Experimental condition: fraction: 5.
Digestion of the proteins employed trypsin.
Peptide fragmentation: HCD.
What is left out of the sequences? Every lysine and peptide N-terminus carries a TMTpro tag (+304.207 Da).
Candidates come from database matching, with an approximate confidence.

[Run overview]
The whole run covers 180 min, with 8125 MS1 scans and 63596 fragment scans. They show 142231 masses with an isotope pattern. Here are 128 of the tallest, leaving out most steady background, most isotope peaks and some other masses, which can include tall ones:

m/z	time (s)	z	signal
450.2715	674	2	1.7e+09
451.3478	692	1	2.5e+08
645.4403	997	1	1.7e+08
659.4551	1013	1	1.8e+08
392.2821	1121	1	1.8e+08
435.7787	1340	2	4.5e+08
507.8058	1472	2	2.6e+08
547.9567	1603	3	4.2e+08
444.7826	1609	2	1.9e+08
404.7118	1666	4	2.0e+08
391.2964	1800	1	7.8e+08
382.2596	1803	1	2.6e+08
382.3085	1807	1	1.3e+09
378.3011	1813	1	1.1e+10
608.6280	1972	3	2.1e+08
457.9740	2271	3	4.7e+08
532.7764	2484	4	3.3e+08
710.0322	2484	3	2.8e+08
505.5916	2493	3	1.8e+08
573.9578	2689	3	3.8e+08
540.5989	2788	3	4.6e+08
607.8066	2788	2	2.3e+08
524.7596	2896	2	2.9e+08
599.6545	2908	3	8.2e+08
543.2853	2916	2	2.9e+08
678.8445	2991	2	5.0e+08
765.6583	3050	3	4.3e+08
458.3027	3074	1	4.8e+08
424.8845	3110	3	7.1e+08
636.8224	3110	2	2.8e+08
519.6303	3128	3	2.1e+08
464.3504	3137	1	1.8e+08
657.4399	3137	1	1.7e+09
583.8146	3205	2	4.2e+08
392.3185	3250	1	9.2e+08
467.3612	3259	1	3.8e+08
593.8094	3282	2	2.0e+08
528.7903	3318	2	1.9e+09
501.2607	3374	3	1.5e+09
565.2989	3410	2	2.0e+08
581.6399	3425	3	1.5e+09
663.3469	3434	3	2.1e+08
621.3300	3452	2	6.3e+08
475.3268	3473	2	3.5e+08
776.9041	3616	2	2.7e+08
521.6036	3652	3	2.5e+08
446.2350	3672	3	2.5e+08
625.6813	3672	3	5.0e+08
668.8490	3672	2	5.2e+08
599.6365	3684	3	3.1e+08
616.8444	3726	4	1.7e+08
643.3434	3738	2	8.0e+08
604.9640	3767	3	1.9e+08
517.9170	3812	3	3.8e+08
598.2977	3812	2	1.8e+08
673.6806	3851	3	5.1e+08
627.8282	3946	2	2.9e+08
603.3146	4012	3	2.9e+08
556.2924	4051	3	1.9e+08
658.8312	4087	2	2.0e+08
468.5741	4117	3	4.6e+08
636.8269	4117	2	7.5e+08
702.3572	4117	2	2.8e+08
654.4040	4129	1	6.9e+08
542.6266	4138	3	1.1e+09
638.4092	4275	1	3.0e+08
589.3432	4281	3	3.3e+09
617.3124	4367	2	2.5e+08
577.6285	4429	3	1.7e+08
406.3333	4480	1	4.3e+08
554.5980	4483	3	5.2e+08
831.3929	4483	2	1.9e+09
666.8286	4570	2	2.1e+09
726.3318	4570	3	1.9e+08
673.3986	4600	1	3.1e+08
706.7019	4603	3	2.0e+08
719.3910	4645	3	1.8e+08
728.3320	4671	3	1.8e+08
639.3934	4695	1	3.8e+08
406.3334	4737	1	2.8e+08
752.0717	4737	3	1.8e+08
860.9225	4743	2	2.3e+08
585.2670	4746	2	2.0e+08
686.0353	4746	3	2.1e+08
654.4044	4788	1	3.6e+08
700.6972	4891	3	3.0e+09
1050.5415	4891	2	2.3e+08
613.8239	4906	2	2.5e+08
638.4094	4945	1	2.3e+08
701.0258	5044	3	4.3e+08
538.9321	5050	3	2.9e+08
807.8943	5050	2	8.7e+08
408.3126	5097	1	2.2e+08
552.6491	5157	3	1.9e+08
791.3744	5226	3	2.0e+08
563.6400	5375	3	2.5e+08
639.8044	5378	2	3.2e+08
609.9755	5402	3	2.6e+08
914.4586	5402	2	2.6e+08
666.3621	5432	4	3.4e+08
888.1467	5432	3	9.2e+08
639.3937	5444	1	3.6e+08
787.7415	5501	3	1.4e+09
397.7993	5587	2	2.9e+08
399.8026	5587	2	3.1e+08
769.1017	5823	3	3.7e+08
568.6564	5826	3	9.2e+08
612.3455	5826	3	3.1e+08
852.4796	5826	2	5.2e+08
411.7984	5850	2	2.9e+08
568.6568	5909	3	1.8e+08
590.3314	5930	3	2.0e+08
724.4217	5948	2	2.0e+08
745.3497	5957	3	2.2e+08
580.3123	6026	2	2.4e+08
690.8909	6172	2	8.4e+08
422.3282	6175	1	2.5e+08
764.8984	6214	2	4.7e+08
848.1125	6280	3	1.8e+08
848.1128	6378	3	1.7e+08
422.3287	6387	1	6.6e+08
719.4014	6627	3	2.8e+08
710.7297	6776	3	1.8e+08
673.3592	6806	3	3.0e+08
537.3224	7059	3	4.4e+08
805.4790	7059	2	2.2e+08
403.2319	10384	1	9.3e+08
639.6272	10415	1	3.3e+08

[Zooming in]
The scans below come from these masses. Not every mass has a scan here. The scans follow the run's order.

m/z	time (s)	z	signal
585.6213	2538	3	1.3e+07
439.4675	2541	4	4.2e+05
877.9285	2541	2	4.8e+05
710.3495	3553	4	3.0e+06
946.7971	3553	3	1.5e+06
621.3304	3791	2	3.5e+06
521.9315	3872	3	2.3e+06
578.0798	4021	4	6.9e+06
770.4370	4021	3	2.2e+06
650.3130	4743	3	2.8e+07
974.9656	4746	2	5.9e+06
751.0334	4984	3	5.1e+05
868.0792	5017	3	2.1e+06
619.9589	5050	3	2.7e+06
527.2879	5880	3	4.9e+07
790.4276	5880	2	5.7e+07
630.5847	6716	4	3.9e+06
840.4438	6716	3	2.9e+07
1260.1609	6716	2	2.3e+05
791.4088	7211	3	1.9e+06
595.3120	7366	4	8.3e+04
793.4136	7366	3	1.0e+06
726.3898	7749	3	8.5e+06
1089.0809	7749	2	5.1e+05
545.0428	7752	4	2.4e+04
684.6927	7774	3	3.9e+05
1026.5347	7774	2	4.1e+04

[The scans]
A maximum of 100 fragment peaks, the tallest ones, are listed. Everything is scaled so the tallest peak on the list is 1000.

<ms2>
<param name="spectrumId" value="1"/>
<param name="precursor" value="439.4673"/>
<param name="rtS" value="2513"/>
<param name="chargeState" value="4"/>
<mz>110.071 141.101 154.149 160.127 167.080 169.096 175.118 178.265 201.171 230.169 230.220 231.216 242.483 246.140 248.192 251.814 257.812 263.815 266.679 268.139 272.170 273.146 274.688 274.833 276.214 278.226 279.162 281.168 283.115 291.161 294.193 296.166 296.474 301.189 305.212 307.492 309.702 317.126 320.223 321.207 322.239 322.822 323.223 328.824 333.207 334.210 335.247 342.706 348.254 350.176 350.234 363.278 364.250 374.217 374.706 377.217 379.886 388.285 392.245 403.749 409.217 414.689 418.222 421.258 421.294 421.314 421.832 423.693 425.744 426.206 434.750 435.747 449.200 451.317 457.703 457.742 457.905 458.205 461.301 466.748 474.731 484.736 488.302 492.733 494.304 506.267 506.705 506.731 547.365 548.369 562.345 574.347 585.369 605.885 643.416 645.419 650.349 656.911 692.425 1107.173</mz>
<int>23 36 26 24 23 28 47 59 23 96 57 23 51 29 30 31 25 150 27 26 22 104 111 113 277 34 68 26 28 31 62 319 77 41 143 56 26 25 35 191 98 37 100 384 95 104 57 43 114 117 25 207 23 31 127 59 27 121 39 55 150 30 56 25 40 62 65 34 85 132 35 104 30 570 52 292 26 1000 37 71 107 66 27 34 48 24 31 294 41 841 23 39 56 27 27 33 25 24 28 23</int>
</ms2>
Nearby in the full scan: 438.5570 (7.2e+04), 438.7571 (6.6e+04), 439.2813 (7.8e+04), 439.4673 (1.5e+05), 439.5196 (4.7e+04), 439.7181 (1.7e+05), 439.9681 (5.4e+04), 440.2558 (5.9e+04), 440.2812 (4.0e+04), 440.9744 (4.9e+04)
Fragment assignments: 451.317 -> y(1); 548.369 -> y(2); 274.688 -> y(2)++; 645.419 -> y(3); 266.679 -> b(2)++; 350.176 -> b(3)++; 423.693 -> b(4)++; 301.189 -> b(3)-H3PO4++; 374.706 -> b(4)-H3PO4++; 414.689 -> b(4)-H2O++; 458.205 -> b(5)-H3PO4++; 506.731 -> b(6)-H3PO4++; 348.254 -> a(1); 305.212 -> tag ion
ID: ARS[Phospho]M[Oxidation]S[Phospho]PPPK
Estimated confidence: 0.98

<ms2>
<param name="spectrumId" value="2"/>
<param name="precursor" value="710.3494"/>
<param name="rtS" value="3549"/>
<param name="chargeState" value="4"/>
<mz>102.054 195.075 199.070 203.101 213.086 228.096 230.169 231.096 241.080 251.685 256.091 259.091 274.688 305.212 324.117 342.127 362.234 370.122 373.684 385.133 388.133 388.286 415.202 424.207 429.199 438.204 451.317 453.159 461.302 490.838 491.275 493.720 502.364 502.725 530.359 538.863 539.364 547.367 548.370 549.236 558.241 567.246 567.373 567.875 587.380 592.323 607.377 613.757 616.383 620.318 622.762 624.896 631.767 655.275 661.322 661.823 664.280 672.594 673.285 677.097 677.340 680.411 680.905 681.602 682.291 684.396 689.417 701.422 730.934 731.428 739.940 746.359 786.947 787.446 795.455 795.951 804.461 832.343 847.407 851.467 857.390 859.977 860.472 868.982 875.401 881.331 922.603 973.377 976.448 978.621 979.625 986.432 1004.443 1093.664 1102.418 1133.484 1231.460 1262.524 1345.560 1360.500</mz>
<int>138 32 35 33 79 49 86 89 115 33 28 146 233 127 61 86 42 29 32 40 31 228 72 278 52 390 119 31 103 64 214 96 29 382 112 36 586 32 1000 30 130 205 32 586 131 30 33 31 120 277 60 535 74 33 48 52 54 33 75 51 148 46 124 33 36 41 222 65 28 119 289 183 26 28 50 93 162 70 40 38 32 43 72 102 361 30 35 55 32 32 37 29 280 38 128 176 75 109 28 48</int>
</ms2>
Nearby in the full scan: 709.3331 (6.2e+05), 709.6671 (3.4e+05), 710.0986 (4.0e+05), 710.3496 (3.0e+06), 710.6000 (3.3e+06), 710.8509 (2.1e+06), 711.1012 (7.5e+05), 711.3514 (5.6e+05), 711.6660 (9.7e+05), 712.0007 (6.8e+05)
Fragment assignments: 451.317 -> y(1); 548.370 -> y(2); 274.688 -> y(2)++; 490.838 -> y(3)++; 539.364 -> y(4)++; 567.875 -> y(5)++; 624.896 -> y(6)++; 689.417 -> y(7)++; 739.940 -> y(8)++; 804.461 -> y(9)++; 868.982 -> y(10)++; 362.234 -> b(1); 491.275 -> b(2); 620.318 -> b(3); 677.340 -> b(4); 973.377 -> b(6); 1102.418 -> b(7); 1231.460 -> b(8); 1360.500 -> b(9); 530.359 -> y(2)-H2O; 616.383 -> y(6)-NH3++; 680.411 -> y(7)-H2O++; 680.905 -> y(7)-NH3++; 730.934 -> y(8)-H2O++; 731.428 -> y(8)-NH3++; 795.455 -> y(9)-H2O++; 795.951 -> y(9)-NH3++; 859.977 -> y(10)-H2O++; 860.472 -> y(10)-NH3++; 746.359 -> b(5)-H3PO4; 875.401 -> b(6)-H3PO4; 1004.443 -> b(7)-H3PO4; 1133.484 -> b(8)-H3PO4; 1262.524 -> b(9)-H3PO4; 592.323 -> a(3); 203.101 -> internal ET-CO; 213.086 -> internal ET-H2O; 231.096 -> internal ET; 241.080 -> internal EE-H2O; 259.091 -> internal EE; 370.122 -> internal EEE-H2O; 388.133 -> internal EEE; 587.380 -> internal GPK; 701.422 -> internal NGPK; 102.054 -> imm. E; 305.212 -> tag ion
ID: GEEGS[Phospho]EEEETENGPKPK
Estimated confidence: 0.99

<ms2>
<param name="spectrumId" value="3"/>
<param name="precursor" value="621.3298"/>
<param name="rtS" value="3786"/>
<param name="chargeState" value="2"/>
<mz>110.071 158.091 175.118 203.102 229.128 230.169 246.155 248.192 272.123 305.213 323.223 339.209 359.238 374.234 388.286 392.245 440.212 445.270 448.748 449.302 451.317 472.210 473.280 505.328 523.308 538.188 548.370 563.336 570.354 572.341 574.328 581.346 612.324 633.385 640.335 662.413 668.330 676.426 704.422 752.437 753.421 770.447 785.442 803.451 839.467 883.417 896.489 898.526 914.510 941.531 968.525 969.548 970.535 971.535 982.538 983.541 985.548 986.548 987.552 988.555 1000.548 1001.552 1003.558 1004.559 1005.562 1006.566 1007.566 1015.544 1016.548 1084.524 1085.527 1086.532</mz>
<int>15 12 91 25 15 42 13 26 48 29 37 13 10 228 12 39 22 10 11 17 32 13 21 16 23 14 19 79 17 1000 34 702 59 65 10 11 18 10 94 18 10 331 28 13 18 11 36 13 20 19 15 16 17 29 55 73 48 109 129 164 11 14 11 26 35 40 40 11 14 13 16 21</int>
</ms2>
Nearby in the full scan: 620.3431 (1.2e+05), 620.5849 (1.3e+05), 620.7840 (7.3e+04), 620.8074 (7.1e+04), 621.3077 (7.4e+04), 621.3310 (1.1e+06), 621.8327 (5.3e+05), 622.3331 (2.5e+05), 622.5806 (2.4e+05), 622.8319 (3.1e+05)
Fragment assignments: 175.118 -> y(1); 246.155 -> y(2); 359.238 -> y(3); 473.280 -> y(4); 574.328 -> y(5); 770.447 -> y(7); 472.210 -> b(1); 668.330 -> b(3); 883.417 -> b(5); 158.091 -> y(1)-NH3; 229.128 -> y(2)-NH3; 752.437 -> y(7)-H2O; 753.421 -> y(7)-NH3; 570.354 -> b(3)-H3PO4; 785.442 -> b(5)-H3PO4; 898.526 -> b(6)-H3PO4; 640.335 -> a(3); 572.341 -> prec-H3PO4++; 612.324 -> prec-H2O++; 305.213 -> tag ion
ID: S[Phospho]PVTNIAR
Estimated confidence: 0.99

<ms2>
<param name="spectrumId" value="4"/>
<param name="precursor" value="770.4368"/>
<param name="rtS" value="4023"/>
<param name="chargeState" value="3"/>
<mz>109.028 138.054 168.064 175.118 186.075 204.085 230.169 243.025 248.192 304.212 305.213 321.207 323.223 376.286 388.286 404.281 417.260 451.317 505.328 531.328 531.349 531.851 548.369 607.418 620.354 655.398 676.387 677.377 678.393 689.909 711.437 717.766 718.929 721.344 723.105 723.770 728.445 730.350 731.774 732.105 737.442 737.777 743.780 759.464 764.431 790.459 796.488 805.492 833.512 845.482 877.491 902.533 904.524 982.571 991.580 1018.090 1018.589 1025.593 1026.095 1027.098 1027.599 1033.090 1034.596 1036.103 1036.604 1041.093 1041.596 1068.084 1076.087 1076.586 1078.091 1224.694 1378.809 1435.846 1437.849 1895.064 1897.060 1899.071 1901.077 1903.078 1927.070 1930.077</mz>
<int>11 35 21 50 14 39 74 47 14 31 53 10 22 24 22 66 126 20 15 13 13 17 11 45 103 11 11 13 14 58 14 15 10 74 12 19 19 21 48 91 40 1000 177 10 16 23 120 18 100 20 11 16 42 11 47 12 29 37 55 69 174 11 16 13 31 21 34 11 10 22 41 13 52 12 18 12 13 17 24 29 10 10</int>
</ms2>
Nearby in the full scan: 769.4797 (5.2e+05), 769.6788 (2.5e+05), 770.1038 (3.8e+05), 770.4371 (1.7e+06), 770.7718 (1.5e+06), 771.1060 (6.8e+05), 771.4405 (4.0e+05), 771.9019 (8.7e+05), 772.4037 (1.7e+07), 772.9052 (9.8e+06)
Fragment assignments: 175.118 -> y(1); 607.418 -> y(2); 304.212 -> y(2)++; 833.512 -> y(4); 417.260 -> y(4)++; 845.482 -> y(9)++; 404.281 -> b(1); 505.328 -> b(2); 620.354 -> b(3); 677.377 -> b(4); 790.459 -> b(5); 877.491 -> b(6); 655.398 -> b(7)++; 902.533 -> y(5)-H3PO4; 711.437 -> y(7)-H3PO4++; 796.488 -> y(9)-H3PO4++; 904.524 -> y(11)-H3PO4++; 1378.809 -> b(8)-H3PO4; 689.909 -> b(8)-H3PO4++; 376.286 -> a(1); 737.777 -> prec-H3PO4+++; 764.431 -> prec-H2O+++; 305.213 -> tag ion
ID: VTDGISKS[Phospho]PEKR
Estimated confidence: 0.99

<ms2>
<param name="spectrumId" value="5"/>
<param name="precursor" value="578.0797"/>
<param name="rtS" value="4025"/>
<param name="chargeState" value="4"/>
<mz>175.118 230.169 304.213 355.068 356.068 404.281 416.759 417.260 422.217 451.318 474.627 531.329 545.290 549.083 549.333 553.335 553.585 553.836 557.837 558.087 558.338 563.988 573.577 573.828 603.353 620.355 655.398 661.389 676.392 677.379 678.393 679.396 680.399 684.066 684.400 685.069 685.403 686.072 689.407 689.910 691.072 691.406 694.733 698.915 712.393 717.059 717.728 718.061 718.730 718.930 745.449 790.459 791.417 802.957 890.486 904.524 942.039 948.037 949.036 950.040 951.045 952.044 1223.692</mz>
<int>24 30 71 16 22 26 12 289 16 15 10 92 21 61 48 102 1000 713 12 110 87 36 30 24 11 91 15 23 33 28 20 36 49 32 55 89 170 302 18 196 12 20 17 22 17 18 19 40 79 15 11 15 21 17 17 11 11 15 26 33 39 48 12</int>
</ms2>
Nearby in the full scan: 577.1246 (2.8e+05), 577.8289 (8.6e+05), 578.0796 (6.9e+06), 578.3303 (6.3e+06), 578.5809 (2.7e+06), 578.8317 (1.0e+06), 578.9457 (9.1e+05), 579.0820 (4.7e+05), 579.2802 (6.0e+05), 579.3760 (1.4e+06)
Same neutral mass as scan 4, in a different charge state and at about the same time. Shared peaks include scan 4's b(1), b(3), b(4), b(5), b(7)++, y(1), y(2)++ and y(4)++.
Fragment assignments: 175.118 -> y(1); 304.213 -> y(2)++; 417.260 -> y(4)++; 563.988 -> y(9)+++; 404.281 -> b(1); 620.355 -> b(3); 677.379 -> b(4); 790.459 -> b(5); 655.398 -> b(7)++; 712.393 -> b(11)+++; 904.524 -> y(11)-H3PO4++; 689.910 -> b(8)-H3PO4++; 802.957 -> b(10)-H3PO4++; 553.585 -> prec-H3PO4++++; 573.577 -> prec-H2O++++; 573.828 -> prec-NH3++++; 553.836 -> prec-H3PO4++++ M+1
ID: VTDGISKS[Phospho]PEKR
Estimated confidence: 0.95

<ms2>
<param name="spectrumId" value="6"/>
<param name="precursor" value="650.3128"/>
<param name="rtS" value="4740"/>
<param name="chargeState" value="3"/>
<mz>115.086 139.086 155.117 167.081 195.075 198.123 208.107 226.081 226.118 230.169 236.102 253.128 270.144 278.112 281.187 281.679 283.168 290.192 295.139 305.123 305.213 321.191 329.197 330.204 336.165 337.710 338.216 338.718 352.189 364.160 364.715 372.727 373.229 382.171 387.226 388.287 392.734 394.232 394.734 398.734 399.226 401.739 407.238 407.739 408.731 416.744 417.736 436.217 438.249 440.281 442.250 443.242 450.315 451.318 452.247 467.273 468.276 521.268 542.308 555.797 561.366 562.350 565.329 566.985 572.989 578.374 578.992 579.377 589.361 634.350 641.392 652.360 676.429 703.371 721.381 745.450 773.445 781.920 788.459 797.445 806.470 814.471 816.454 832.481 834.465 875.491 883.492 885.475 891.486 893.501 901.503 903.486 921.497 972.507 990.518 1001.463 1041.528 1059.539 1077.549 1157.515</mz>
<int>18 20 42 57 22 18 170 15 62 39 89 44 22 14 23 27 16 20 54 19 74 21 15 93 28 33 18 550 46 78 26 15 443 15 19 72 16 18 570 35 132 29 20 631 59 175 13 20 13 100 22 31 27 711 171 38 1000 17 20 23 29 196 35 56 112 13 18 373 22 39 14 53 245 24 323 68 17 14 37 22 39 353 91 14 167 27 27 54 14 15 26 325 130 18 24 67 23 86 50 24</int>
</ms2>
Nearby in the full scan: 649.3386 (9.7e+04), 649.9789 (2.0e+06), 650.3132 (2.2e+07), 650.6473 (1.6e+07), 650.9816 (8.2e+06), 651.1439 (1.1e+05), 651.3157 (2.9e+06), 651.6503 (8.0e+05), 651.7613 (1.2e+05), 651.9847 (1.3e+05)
Fragment assignments: 451.318 -> y(1); 579.377 -> y(2); 290.192 -> y(2)++; 676.429 -> y(3); 338.718 -> y(3)++; 468.276 -> b(1); 565.329 -> b(2); 652.360 -> b(3); 561.366 -> y(2)-H2O; 562.350 -> y(2)-NH3; 281.679 -> y(2)-NH3++; 330.204 -> y(3)-NH3++; 745.450 -> y(4)-H3PO4; 373.229 -> y(4)-H3PO4++; 832.481 -> y(5)-H3PO4; 416.744 -> y(5)-H3PO4++; 634.350 -> b(3)-H2O; 721.381 -> b(4)-H3PO4; 834.465 -> b(5)-H3PO4; 921.497 -> b(6)-H3PO4; 1001.463 -> b(6)-H2O; 440.281 -> a(1); 198.123 -> internal PQ-CO; 226.118 -> internal PQ; 305.213 -> tag ion
ID: YPSS[Phospho]ISSS[Phospho]PQK
Estimated confidence: 0.95

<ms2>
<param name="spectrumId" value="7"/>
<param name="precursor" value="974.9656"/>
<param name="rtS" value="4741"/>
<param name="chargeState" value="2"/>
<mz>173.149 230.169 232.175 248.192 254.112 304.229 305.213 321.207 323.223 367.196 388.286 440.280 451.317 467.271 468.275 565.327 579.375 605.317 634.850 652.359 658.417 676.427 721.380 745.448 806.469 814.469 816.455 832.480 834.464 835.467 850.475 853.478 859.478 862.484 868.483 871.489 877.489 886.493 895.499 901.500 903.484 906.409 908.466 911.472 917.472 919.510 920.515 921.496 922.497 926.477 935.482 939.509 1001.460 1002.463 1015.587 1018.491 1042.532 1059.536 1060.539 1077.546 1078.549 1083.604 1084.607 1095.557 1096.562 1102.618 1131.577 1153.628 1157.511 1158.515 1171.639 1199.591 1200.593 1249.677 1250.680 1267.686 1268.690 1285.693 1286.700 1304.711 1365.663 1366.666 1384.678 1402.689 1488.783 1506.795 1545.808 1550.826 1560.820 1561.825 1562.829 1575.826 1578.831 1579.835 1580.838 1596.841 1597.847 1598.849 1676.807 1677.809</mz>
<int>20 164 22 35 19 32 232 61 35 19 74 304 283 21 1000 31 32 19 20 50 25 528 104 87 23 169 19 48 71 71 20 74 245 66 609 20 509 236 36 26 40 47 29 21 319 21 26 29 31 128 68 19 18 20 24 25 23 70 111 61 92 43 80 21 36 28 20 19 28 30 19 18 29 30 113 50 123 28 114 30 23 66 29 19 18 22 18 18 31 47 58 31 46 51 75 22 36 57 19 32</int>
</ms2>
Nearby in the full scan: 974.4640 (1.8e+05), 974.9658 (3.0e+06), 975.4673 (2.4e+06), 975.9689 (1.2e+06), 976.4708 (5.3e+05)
Same neutral mass as scan 6, at another charge and at about the same time. Recurring here: that scan's b(1), b(2), b(3), y(1), y(2) and y(3).
Fragment assignments: 451.317 -> y(1); 579.375 -> y(2); 676.427 -> y(3); 468.275 -> b(1); 565.327 -> b(2); 652.359 -> b(3); 658.417 -> y(3)-H2O; 745.448 -> y(4)-H3PO4; 832.480 -> y(5)-H3PO4; 919.510 -> y(6)-H3PO4; 1199.591 -> y(8)-H3PO4; 721.380 -> b(4)-H3PO4; 834.464 -> b(5)-H3PO4; 921.496 -> b(6)-H3PO4; 1001.460 -> b(6)-H2O; 440.280 -> a(1); 305.213 -> tag ion; 835.467 -> b(5)-H3PO4 M+1; 922.497 -> b(6)-H3PO4 M+1; 1002.463 -> b(6)-H2O M+1
ID: YPSS[Phospho]ISSS[Phospho]PQK
Estimated confidence: 0.95

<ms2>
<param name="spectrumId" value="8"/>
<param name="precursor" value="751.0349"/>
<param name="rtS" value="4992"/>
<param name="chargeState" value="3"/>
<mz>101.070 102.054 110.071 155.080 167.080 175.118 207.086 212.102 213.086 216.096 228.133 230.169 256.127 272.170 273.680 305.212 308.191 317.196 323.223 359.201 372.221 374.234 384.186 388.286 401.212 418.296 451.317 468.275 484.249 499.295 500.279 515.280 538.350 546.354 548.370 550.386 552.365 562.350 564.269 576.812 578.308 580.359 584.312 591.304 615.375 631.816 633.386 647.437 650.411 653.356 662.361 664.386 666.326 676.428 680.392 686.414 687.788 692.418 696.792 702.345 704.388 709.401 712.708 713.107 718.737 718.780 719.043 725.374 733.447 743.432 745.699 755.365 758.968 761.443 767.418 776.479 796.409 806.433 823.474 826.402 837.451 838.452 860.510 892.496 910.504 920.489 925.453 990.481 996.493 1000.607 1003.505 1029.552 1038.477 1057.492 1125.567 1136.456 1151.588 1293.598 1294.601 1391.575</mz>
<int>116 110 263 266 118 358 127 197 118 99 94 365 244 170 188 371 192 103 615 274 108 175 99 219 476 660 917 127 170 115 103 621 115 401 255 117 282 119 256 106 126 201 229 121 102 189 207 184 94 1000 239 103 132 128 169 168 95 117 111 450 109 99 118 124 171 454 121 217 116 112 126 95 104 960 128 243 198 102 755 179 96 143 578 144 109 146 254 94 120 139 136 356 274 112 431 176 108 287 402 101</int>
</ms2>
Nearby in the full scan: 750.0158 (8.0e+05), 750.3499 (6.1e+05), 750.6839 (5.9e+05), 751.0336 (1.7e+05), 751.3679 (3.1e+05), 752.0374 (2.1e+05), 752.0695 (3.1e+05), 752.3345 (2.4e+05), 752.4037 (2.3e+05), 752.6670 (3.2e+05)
Fragment assignments: 175.118 -> y(1); 401.212 -> y(3); 1136.456 -> y(10); 1391.575 -> y(13); 418.296 -> b(1); 546.354 -> b(2); 633.386 -> b(3); 761.443 -> b(4); 860.510 -> b(5); 384.186 -> y(3)-NH3; 484.249 -> y(4)-H3PO4; 755.365 -> y(7)-H3PO4; 826.402 -> y(8)-H3PO4; 1038.477 -> y(10)-H3PO4; 1293.598 -> y(13)-H3PO4; 615.375 -> b(3)-H2O; 743.432 -> b(4)-H2O; 733.447 -> a(4); 228.133 -> internal AGV; 256.127 -> internal PGT; 101.070 -> imm. Q; 102.054 -> imm. E; 305.212 -> tag ion; 1294.601 -> y(13)-H3PO4 M+1
ID: LQSQVPGTPDAGVDT[Phospho]PER
Estimated confidence: 0.99

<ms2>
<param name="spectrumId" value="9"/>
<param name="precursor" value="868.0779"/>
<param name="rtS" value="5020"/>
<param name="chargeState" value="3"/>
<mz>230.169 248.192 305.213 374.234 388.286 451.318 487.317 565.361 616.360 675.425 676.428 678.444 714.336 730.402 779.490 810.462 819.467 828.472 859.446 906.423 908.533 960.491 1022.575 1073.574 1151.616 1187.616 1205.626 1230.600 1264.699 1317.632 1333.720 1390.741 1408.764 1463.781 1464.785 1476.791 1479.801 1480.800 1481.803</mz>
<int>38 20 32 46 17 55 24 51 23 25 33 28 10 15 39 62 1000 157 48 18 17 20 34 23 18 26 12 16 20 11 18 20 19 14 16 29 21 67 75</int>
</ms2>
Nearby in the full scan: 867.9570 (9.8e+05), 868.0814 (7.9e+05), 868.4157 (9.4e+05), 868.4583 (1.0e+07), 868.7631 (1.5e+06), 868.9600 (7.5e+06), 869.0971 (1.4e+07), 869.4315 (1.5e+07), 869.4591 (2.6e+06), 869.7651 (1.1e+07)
Fragment assignments: 906.423 -> y(10); 1230.600 -> y(13); 1317.632 -> y(14); 1187.616 -> b(10)-H3PO4; 305.213 -> tag ion
ID: SSLGDS[Phospho]PSAVSPNLSSGASPASSR
Estimated confidence: 0.25
Alternatives: S[Phospho]SLGDSPSAVSPNLSSGASPASSR - 0.20

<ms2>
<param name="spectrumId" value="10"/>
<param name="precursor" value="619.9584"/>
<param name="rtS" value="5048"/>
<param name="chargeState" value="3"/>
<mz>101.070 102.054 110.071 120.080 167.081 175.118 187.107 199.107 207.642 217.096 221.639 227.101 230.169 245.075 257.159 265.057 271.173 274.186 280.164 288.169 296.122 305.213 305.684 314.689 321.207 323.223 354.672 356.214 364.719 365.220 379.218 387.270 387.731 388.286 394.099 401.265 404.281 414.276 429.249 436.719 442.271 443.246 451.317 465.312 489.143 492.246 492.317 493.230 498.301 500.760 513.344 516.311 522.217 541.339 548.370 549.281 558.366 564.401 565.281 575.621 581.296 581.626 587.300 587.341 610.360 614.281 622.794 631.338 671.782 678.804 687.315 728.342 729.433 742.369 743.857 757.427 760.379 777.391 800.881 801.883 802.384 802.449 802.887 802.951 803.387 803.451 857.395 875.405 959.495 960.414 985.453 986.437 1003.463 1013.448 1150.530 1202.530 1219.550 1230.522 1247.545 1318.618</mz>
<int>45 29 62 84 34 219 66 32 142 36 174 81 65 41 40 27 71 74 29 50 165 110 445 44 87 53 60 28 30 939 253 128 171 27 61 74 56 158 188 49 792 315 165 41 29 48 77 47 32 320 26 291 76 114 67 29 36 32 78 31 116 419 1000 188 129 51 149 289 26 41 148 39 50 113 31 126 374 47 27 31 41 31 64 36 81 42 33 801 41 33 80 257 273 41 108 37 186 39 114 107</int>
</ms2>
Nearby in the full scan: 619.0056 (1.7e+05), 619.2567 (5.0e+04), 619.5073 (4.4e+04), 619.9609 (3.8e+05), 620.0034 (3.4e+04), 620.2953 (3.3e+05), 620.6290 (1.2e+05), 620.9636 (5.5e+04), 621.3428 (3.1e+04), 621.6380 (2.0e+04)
Fragment assignments: 175.118 -> y(1); 274.186 -> y(2); 387.270 -> y(3); 516.311 -> y(4); 631.338 -> y(5); 760.379 -> y(6); 875.405 -> y(7); 1003.463 -> y(8); 1150.530 -> y(9); 442.271 -> b(1); 221.639 -> b(1)++; 541.339 -> b(2); 271.173 -> b(2)++; 354.672 -> b(3)++; 671.782 -> b(8)++; 257.159 -> y(2)-NH3; 498.301 -> y(4)-H2O; 742.369 -> y(6)-H2O; 857.395 -> y(7)-H2O; 985.453 -> y(8)-H2O; 986.437 -> y(8)-NH3; 493.230 -> y(8)-H2O++; 1219.550 -> y(10)-H3PO4; 1318.618 -> y(11)-H3PO4; 610.360 -> b(3)-H3PO4; 305.684 -> b(3)-H3PO4++; 757.427 -> b(4)-H3PO4; 379.218 -> b(4)-H3PO4++; 443.246 -> b(5)-H3PO4++; 500.760 -> b(6)-H3PO4++; 565.281 -> b(7)-H3PO4++; 622.794 -> b(8)-H3PO4++; 687.315 -> b(9)-H3PO4++; 743.857 -> b(10)-H3PO4++; 414.276 -> a(1); 513.344 -> a(2); 587.300 -> prec-H3PO4+++; 614.281 -> prec-NH3+++; 245.075 -> internal DE; 489.143 -> internal DEDE; 101.070 -> imm. Q; 102.054 -> imm. E; 110.071 -> imm. H; 120.080 -> imm. F; 305.213 -> tag ion
ID: HVS[Phospho]FQDEDEIVR
Estimated confidence: 0.99

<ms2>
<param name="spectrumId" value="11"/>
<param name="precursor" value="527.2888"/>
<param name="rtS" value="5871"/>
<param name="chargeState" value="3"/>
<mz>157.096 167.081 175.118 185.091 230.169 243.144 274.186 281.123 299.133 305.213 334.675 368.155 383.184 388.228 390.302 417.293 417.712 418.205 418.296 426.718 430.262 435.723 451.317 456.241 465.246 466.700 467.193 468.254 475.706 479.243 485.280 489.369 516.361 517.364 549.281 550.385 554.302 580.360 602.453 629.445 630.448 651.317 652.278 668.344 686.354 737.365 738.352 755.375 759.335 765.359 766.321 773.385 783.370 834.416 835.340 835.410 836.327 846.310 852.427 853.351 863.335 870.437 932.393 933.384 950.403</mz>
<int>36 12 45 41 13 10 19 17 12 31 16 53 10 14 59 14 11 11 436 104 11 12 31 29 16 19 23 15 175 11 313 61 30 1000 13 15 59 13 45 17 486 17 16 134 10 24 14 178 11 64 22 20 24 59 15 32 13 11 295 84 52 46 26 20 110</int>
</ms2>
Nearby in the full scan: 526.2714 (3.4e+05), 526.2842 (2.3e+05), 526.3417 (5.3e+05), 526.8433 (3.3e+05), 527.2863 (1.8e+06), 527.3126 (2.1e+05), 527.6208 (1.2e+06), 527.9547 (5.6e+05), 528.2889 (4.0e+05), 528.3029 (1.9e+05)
Fragment assignments: 175.118 -> y(1); 274.186 -> y(2); 388.228 -> y(3); 485.280 -> y(4); 243.144 -> y(4)++; 652.278 -> y(5); 766.321 -> y(6); 853.351 -> y(7); 950.403 -> y(8); 475.706 -> y(8)++; 418.296 -> b(1); 517.364 -> b(2); 630.448 -> b(3); 468.254 -> y(4)-NH3; 554.302 -> y(5)-H3PO4; 668.344 -> y(6)-H3PO4; 334.675 -> y(6)-H3PO4++; 755.375 -> y(7)-H3PO4; 835.340 -> y(7)-H2O; 836.327 -> y(7)-NH3; 852.427 -> y(8)-H3PO4; 932.393 -> y(8)-H2O; 933.384 -> y(8)-NH3; 426.718 -> y(8)-H3PO4++; 466.700 -> y(8)-H2O++; 467.193 -> y(8)-NH3++; 390.302 -> a(1); 489.369 -> a(2); 602.453 -> a(3); 157.096 -> internal PS-CO; 167.081 -> internal PS-H2O; 185.091 -> internal PS; 281.123 -> internal PSN-H2O; 299.133 -> internal PSN; 305.213 -> tag ion
ID: LVLPSNS[Phospho]PNVR
Estimated confidence: 0.99

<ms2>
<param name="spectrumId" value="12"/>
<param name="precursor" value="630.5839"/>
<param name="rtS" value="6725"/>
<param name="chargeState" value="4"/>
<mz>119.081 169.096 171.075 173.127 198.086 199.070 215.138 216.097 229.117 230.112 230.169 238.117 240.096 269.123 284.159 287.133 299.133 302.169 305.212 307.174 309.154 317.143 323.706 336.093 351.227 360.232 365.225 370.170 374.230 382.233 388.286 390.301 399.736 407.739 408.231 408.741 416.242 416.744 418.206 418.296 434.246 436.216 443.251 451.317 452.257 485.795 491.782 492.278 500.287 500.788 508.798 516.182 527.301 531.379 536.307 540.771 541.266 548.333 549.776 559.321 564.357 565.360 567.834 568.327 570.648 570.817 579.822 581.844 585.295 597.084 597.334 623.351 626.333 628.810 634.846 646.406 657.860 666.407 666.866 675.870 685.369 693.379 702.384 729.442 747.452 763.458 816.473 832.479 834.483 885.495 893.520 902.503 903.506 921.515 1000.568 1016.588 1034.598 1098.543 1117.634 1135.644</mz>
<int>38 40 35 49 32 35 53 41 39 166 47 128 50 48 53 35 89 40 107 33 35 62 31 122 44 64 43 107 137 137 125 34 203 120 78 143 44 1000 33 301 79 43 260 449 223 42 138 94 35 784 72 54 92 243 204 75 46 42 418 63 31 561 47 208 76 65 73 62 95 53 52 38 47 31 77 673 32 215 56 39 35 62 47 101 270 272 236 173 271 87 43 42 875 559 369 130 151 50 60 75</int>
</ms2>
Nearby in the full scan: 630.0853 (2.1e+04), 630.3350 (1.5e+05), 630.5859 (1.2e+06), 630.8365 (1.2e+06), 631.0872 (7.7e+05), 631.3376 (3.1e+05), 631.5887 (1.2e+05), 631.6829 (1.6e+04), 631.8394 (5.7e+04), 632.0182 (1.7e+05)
Fragment assignments: 451.317 -> y(1); 565.360 -> y(2); 666.407 -> y(3); 763.458 -> y(4); 382.233 -> y(4)++; 1098.543 -> y(7); 549.776 -> y(7)++; 585.295 -> y(8)++; 628.810 -> y(9)++; 418.296 -> b(1); 531.379 -> b(2); 646.406 -> b(3); 747.452 -> b(4); 834.483 -> b(5); 921.515 -> b(6); 1034.598 -> b(7); 1135.644 -> b(8); 548.333 -> y(2)-NH3; 832.479 -> y(5)-H3PO4; 416.744 -> y(5)-H3PO4++; 452.257 -> y(6)-H3PO4++; 1000.568 -> y(7)-H3PO4; 500.788 -> y(7)-H3PO4++; 540.771 -> y(7)-H2O++; 541.266 -> y(7)-NH3++; 536.307 -> y(8)-H3PO4++; 579.822 -> y(9)-H3PO4++; 729.442 -> b(4)-H2O; 816.473 -> b(5)-H2O; 903.506 -> b(6)-H2O; 1016.588 -> b(7)-H2O; 1117.634 -> b(8)-H2O; 390.301 -> a(1); 893.520 -> a(6); 169.096 -> internal AP; 198.086 -> internal QS-H2O; 215.138 -> internal LT; 216.097 -> internal QS; 229.117 -> internal LD; 230.112 -> internal TQ; 269.123 -> internal QSA-H2O; 284.159 -> internal SLT-H2O; 287.133 -> internal QSA; 299.133 -> internal TQS-H2O; 302.169 -> internal SLT; 317.143 -> internal TQS; 336.093 -> internal PAS[Phospho]; 305.212 -> tag ion
ID: ILDTSSLTQSAPAS[Phospho]PTNK
Estimated confidence: 0.99

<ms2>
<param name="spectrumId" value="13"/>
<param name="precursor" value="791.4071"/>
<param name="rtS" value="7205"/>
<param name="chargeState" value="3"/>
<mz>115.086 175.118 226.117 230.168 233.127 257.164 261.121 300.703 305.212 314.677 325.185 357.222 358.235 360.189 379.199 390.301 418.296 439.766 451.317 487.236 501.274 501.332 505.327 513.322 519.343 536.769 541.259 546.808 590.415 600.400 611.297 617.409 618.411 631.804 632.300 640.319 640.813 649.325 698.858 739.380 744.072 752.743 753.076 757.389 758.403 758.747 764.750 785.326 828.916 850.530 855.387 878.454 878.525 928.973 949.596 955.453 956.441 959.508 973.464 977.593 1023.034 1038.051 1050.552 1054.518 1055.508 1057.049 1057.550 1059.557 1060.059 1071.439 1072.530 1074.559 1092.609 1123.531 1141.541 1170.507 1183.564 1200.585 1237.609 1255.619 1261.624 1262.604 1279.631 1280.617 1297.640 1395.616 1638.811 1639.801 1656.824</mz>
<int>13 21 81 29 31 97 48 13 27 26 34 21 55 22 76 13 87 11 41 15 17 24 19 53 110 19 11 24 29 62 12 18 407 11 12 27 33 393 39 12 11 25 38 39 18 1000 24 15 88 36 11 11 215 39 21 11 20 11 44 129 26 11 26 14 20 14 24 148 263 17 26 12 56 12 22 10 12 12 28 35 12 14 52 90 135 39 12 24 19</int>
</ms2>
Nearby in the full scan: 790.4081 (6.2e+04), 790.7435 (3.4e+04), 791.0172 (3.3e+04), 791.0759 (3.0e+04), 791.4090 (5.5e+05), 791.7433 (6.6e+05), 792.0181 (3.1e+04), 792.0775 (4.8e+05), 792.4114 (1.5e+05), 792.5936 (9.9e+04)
Fragment assignments: 175.118 -> y(1); 611.297 -> y(4); 1071.439 -> y(8); 1170.507 -> y(9); 1395.616 -> y(11); 418.296 -> b(1); 519.343 -> b(2); 618.411 -> b(3); 878.525 -> b(5); 977.593 -> b(6); 959.508 -> b(14)++; 357.222 -> y(3)-H3PO4; 513.322 -> y(4)-H3PO4; 257.164 -> y(4)-H3PO4++; 314.677 -> y(5)-H3PO4++; 757.389 -> y(6)-H3PO4; 379.199 -> y(6)-H3PO4++; 973.464 -> y(8)-H3PO4; 487.236 -> y(8)-H3PO4++; 1072.530 -> y(9)-H3PO4; 536.769 -> y(9)-H3PO4++; 1200.585 -> y(10)-H3PO4; 1297.640 -> y(11)-H3PO4; 649.325 -> y(11)-H3PO4++; 698.858 -> y(12)-H3PO4++; 1656.824 -> y(14)-H3PO4; 828.916 -> y(14)-H3PO4++; 878.454 -> y(15)-H3PO4++; 928.973 -> y(16)-H3PO4++; 501.332 -> b(2)-H2O; 600.400 -> b(3)-H2O; 1050.552 -> b(16)-H3PO4++; 390.301 -> a(1); 590.415 -> a(3); 850.530 -> a(5); 949.596 -> a(6); 758.747 -> prec-H3PO4+++; 226.117 -> internal PQ; 233.127 -> internal PY-CO; 261.121 -> internal PY; 325.185 -> internal VPQ; 360.189 -> internal VPY; 541.259 -> internal PQVTD; 305.212 -> tag ion
ID: LTVPYVPQVTDEDRLS[Phospho]R
Estimated confidence: 0.98

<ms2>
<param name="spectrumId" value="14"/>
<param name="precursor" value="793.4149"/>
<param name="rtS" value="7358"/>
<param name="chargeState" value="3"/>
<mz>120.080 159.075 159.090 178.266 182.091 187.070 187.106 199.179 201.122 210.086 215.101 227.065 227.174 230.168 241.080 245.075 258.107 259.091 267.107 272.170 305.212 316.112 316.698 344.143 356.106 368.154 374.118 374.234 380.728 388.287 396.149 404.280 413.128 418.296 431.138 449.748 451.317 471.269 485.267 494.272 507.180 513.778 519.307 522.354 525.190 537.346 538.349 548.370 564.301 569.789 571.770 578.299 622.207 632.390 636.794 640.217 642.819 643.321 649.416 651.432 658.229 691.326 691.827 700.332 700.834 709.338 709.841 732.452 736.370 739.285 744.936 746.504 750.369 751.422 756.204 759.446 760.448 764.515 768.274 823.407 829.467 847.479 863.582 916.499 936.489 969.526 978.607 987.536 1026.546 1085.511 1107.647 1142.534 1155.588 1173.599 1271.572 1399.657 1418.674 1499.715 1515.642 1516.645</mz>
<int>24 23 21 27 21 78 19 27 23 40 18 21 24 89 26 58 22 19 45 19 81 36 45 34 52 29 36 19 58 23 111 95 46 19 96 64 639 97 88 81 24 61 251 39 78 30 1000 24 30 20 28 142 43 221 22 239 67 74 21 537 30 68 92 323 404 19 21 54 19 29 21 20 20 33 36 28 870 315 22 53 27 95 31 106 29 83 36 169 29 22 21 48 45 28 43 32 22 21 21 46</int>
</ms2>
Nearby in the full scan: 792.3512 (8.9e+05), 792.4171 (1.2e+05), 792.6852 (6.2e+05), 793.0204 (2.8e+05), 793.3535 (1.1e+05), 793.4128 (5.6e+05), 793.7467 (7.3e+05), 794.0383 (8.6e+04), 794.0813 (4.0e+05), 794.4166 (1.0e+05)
Fragment assignments: 451.317 -> y(1); 538.349 -> y(2); 651.432 -> y(3); 764.515 -> y(4); 863.582 -> y(5); 978.607 -> y(6); 1107.647 -> y(7); 404.280 -> b(1); 519.307 -> b(2); 632.390 -> b(3); 760.448 -> b(4); 847.479 -> b(5); 1085.511 -> b(7); 1142.534 -> b(8); 1271.572 -> b(9); 1515.642 -> b(11); 746.504 -> y(4)-H2O; 829.467 -> b(5)-H2O; 916.499 -> b(6)-H3PO4; 987.536 -> b(7)-H3PO4; 1173.599 -> b(9)-H3PO4; 732.452 -> a(4); 159.075 -> internal GE-CO; 187.070 -> internal GE; 187.106 -> internal DV-CO; 199.179 -> internal LL-CO; 201.122 -> internal LS; 215.101 -> internal DV; 227.065 -> internal ED-H2O; 227.174 -> internal LL; 241.080 -> internal EE-H2O; 245.075 -> internal ED; 258.107 -> internal AGE; 259.091 -> internal EE; 316.112 -> internal GEE; 344.143 -> internal EDV; 356.106 -> internal EED-H2O; 374.118 -> internal EED; 431.138 -> internal GEED; 305.212 -> tag ion
ID: VDIQSS[Phospho]AGEEDVLLSK
Estimated confidence: 0.98

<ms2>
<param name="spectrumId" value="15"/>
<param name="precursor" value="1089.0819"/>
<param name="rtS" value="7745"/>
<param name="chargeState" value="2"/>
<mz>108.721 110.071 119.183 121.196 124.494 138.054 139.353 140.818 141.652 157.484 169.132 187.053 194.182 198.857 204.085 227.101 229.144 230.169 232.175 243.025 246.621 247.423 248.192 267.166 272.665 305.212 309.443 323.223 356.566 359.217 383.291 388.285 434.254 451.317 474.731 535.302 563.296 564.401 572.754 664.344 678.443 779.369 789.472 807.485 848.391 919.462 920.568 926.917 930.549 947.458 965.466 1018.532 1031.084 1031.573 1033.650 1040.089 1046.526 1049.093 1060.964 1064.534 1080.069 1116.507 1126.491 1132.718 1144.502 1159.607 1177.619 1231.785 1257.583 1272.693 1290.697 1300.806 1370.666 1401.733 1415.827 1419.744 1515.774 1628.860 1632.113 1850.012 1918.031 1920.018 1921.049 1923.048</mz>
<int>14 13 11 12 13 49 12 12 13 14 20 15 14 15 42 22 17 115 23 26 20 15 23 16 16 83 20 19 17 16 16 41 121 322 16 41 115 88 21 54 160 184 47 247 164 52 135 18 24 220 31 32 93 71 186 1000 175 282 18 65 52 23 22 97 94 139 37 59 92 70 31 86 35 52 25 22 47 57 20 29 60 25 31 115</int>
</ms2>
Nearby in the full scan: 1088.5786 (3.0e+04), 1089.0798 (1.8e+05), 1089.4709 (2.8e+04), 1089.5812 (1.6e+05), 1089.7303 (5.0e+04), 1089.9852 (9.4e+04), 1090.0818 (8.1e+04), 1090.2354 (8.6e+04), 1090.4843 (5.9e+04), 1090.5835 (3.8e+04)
Fragment assignments: 451.317 -> y(1); 564.401 -> y(2); 678.443 -> y(3); 807.485 -> y(4); 920.568 -> y(5); 1033.650 -> y(6); 1132.718 -> y(7); 1231.785 -> y(8); 434.254 -> b(1); 563.296 -> b(2); 664.344 -> b(3); 779.369 -> b(4); 1144.502 -> b(7); 1257.583 -> b(8); 1370.666 -> b(9); 789.472 -> y(4)-H2O; 1300.806 -> y(9)-H3PO4; 1415.827 -> y(10)-H3PO4; 848.391 -> b(5)-H3PO4; 947.458 -> b(6)-H3PO4; 1046.526 -> b(7)-H3PO4; 1126.491 -> b(7)-H2O; 1159.607 -> b(8)-H3PO4; 1272.693 -> b(9)-H3PO4; 1401.733 -> b(10)-H3PO4; 1515.774 -> b(11)-H3PO4; 1628.860 -> b(12)-H3PO4; 535.302 -> a(2); 1116.507 -> a(7); 1040.089 -> prec-H3PO4++; 1080.069 -> prec-H2O++; 305.212 -> tag ion
ID: EETDS[Phospho]VVLIENLK
Estimated confidence: 0.99

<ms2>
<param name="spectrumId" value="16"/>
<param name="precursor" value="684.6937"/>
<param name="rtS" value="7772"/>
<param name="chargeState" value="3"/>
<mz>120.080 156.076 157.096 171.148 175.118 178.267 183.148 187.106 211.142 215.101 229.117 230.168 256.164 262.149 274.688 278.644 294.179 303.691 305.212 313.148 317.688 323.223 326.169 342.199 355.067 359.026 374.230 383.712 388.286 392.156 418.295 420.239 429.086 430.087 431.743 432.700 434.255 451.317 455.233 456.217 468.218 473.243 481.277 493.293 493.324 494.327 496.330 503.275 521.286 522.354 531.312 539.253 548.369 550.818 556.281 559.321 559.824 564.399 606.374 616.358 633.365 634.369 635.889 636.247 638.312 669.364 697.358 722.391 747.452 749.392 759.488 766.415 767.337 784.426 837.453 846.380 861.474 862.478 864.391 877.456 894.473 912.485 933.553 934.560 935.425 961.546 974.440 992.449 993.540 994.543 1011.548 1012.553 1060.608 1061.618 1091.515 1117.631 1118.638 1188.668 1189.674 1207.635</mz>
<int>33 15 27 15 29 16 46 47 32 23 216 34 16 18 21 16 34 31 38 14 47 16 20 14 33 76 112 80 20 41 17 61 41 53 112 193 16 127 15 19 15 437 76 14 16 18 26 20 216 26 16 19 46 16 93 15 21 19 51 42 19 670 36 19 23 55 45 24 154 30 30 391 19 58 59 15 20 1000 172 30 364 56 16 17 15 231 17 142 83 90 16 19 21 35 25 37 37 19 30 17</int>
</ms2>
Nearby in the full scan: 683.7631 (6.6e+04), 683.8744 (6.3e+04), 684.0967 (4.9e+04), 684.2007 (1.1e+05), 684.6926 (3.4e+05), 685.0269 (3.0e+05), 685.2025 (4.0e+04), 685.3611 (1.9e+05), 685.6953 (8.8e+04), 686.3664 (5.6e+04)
Fragment assignments: 175.118 -> y(1); 262.149 -> y(2); 473.243 -> y(4); 767.337 -> y(6); 864.391 -> y(7); 432.700 -> y(7)++; 935.425 -> y(8); 468.218 -> y(8)++; 992.449 -> y(9); 1091.515 -> y(10); 420.239 -> b(1); 521.286 -> b(2); 634.369 -> b(3); 747.452 -> b(4); 862.478 -> b(5); 961.546 -> b(6); 1060.608 -> b(7); 1117.631 -> b(8); 1188.668 -> b(9); 455.233 -> y(4)-H2O; 456.217 -> y(4)-NH3; 556.281 -> y(5)-H3PO4; 636.247 -> y(5)-H2O; 278.644 -> y(5)-H3PO4++; 669.364 -> y(6)-H3PO4; 766.415 -> y(7)-H3PO4; 846.380 -> y(7)-H2O; 383.712 -> y(7)-H3PO4++; 837.453 -> y(8)-H3PO4; 894.473 -> y(9)-H3PO4; 974.440 -> y(9)-H2O; 993.540 -> y(10)-H3PO4; 1207.635 -> y(12)-H3PO4; 503.275 -> b(2)-H2O; 616.358 -> b(3)-H2O; 493.293 -> a(2); 606.374 -> a(3); 933.553 -> a(6); 157.096 -> internal VG; 183.148 -> internal PL-CO; 187.106 -> internal DV-CO; 211.142 -> internal PL; 215.101 -> internal DV; 229.117 -> internal ID; 256.164 -> internal VVG; 342.199 -> internal IID; 392.156 -> internal PLT[Phospho]; 305.212 -> tag ion; 934.560 -> a(6) M+1; 994.543 -> y(10)-H3PO4 M+1; 1118.638 -> b(8) M+1
ID: DTIIDVVGAPLT[Phospho]PNSR
Estimated confidence: 0.99

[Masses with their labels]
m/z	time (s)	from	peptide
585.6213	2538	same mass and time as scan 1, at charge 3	ARS[Phospho]M[Oxidation]S[Phospho]PPPK
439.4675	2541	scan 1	ARS[Phospho]M[Oxidation]S[Phospho]PPPK
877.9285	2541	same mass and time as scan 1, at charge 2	ARS[Phospho]M[Oxidation]S[Phospho]PPPK
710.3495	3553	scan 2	GEEGS[Phospho]EEEETENGPKPK
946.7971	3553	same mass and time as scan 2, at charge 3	GEEGS[Phospho]EEEETENGPKPK
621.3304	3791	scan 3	S[Phospho]PVTNIAR
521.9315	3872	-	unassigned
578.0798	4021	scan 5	VTDGISKS[Phospho]PEKR
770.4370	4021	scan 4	VTDGISKS[Phospho]PEKR
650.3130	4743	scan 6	YPSS[Phospho]ISSS[Phospho]PQK
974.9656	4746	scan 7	YPSS[Phospho]ISSS[Phospho]PQK
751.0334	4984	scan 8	LQSQVPGTPDAGVDT[Phospho]PER
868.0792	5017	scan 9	SSLGDS[Phospho]PSAVSPNLSSGASPASSR (only a guess)
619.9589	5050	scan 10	HVS[Phospho]FQDEDEIVR
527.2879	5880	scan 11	LVLPSNS[Phospho]PNVR
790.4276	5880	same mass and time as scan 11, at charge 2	LVLPSNS[Phospho]PNVR
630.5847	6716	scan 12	ILDTSSLTQSAPAS[Phospho]PTNK
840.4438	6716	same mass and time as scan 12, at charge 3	ILDTSSLTQSAPAS[Phospho]PTNK
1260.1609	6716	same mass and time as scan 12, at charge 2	ILDTSSLTQSAPAS[Phospho]PTNK
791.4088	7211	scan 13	LTVPYVPQVTDEDRLS[Phospho]R
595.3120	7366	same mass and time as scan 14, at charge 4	VDIQSS[Phospho]AGEEDVLLSK
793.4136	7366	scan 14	VDIQSS[Phospho]AGEEDVLLSK
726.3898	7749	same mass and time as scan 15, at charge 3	EETDS[Phospho]VVLIENLK
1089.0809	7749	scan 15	EETDS[Phospho]VVLIENLK
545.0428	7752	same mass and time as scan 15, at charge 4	EETDS[Phospho]VVLIENLK
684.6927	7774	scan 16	DTIIDVVGAPLT[Phospho]PNSR
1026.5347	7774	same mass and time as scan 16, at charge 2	DTIIDVVGAPLT[Phospho]PNSR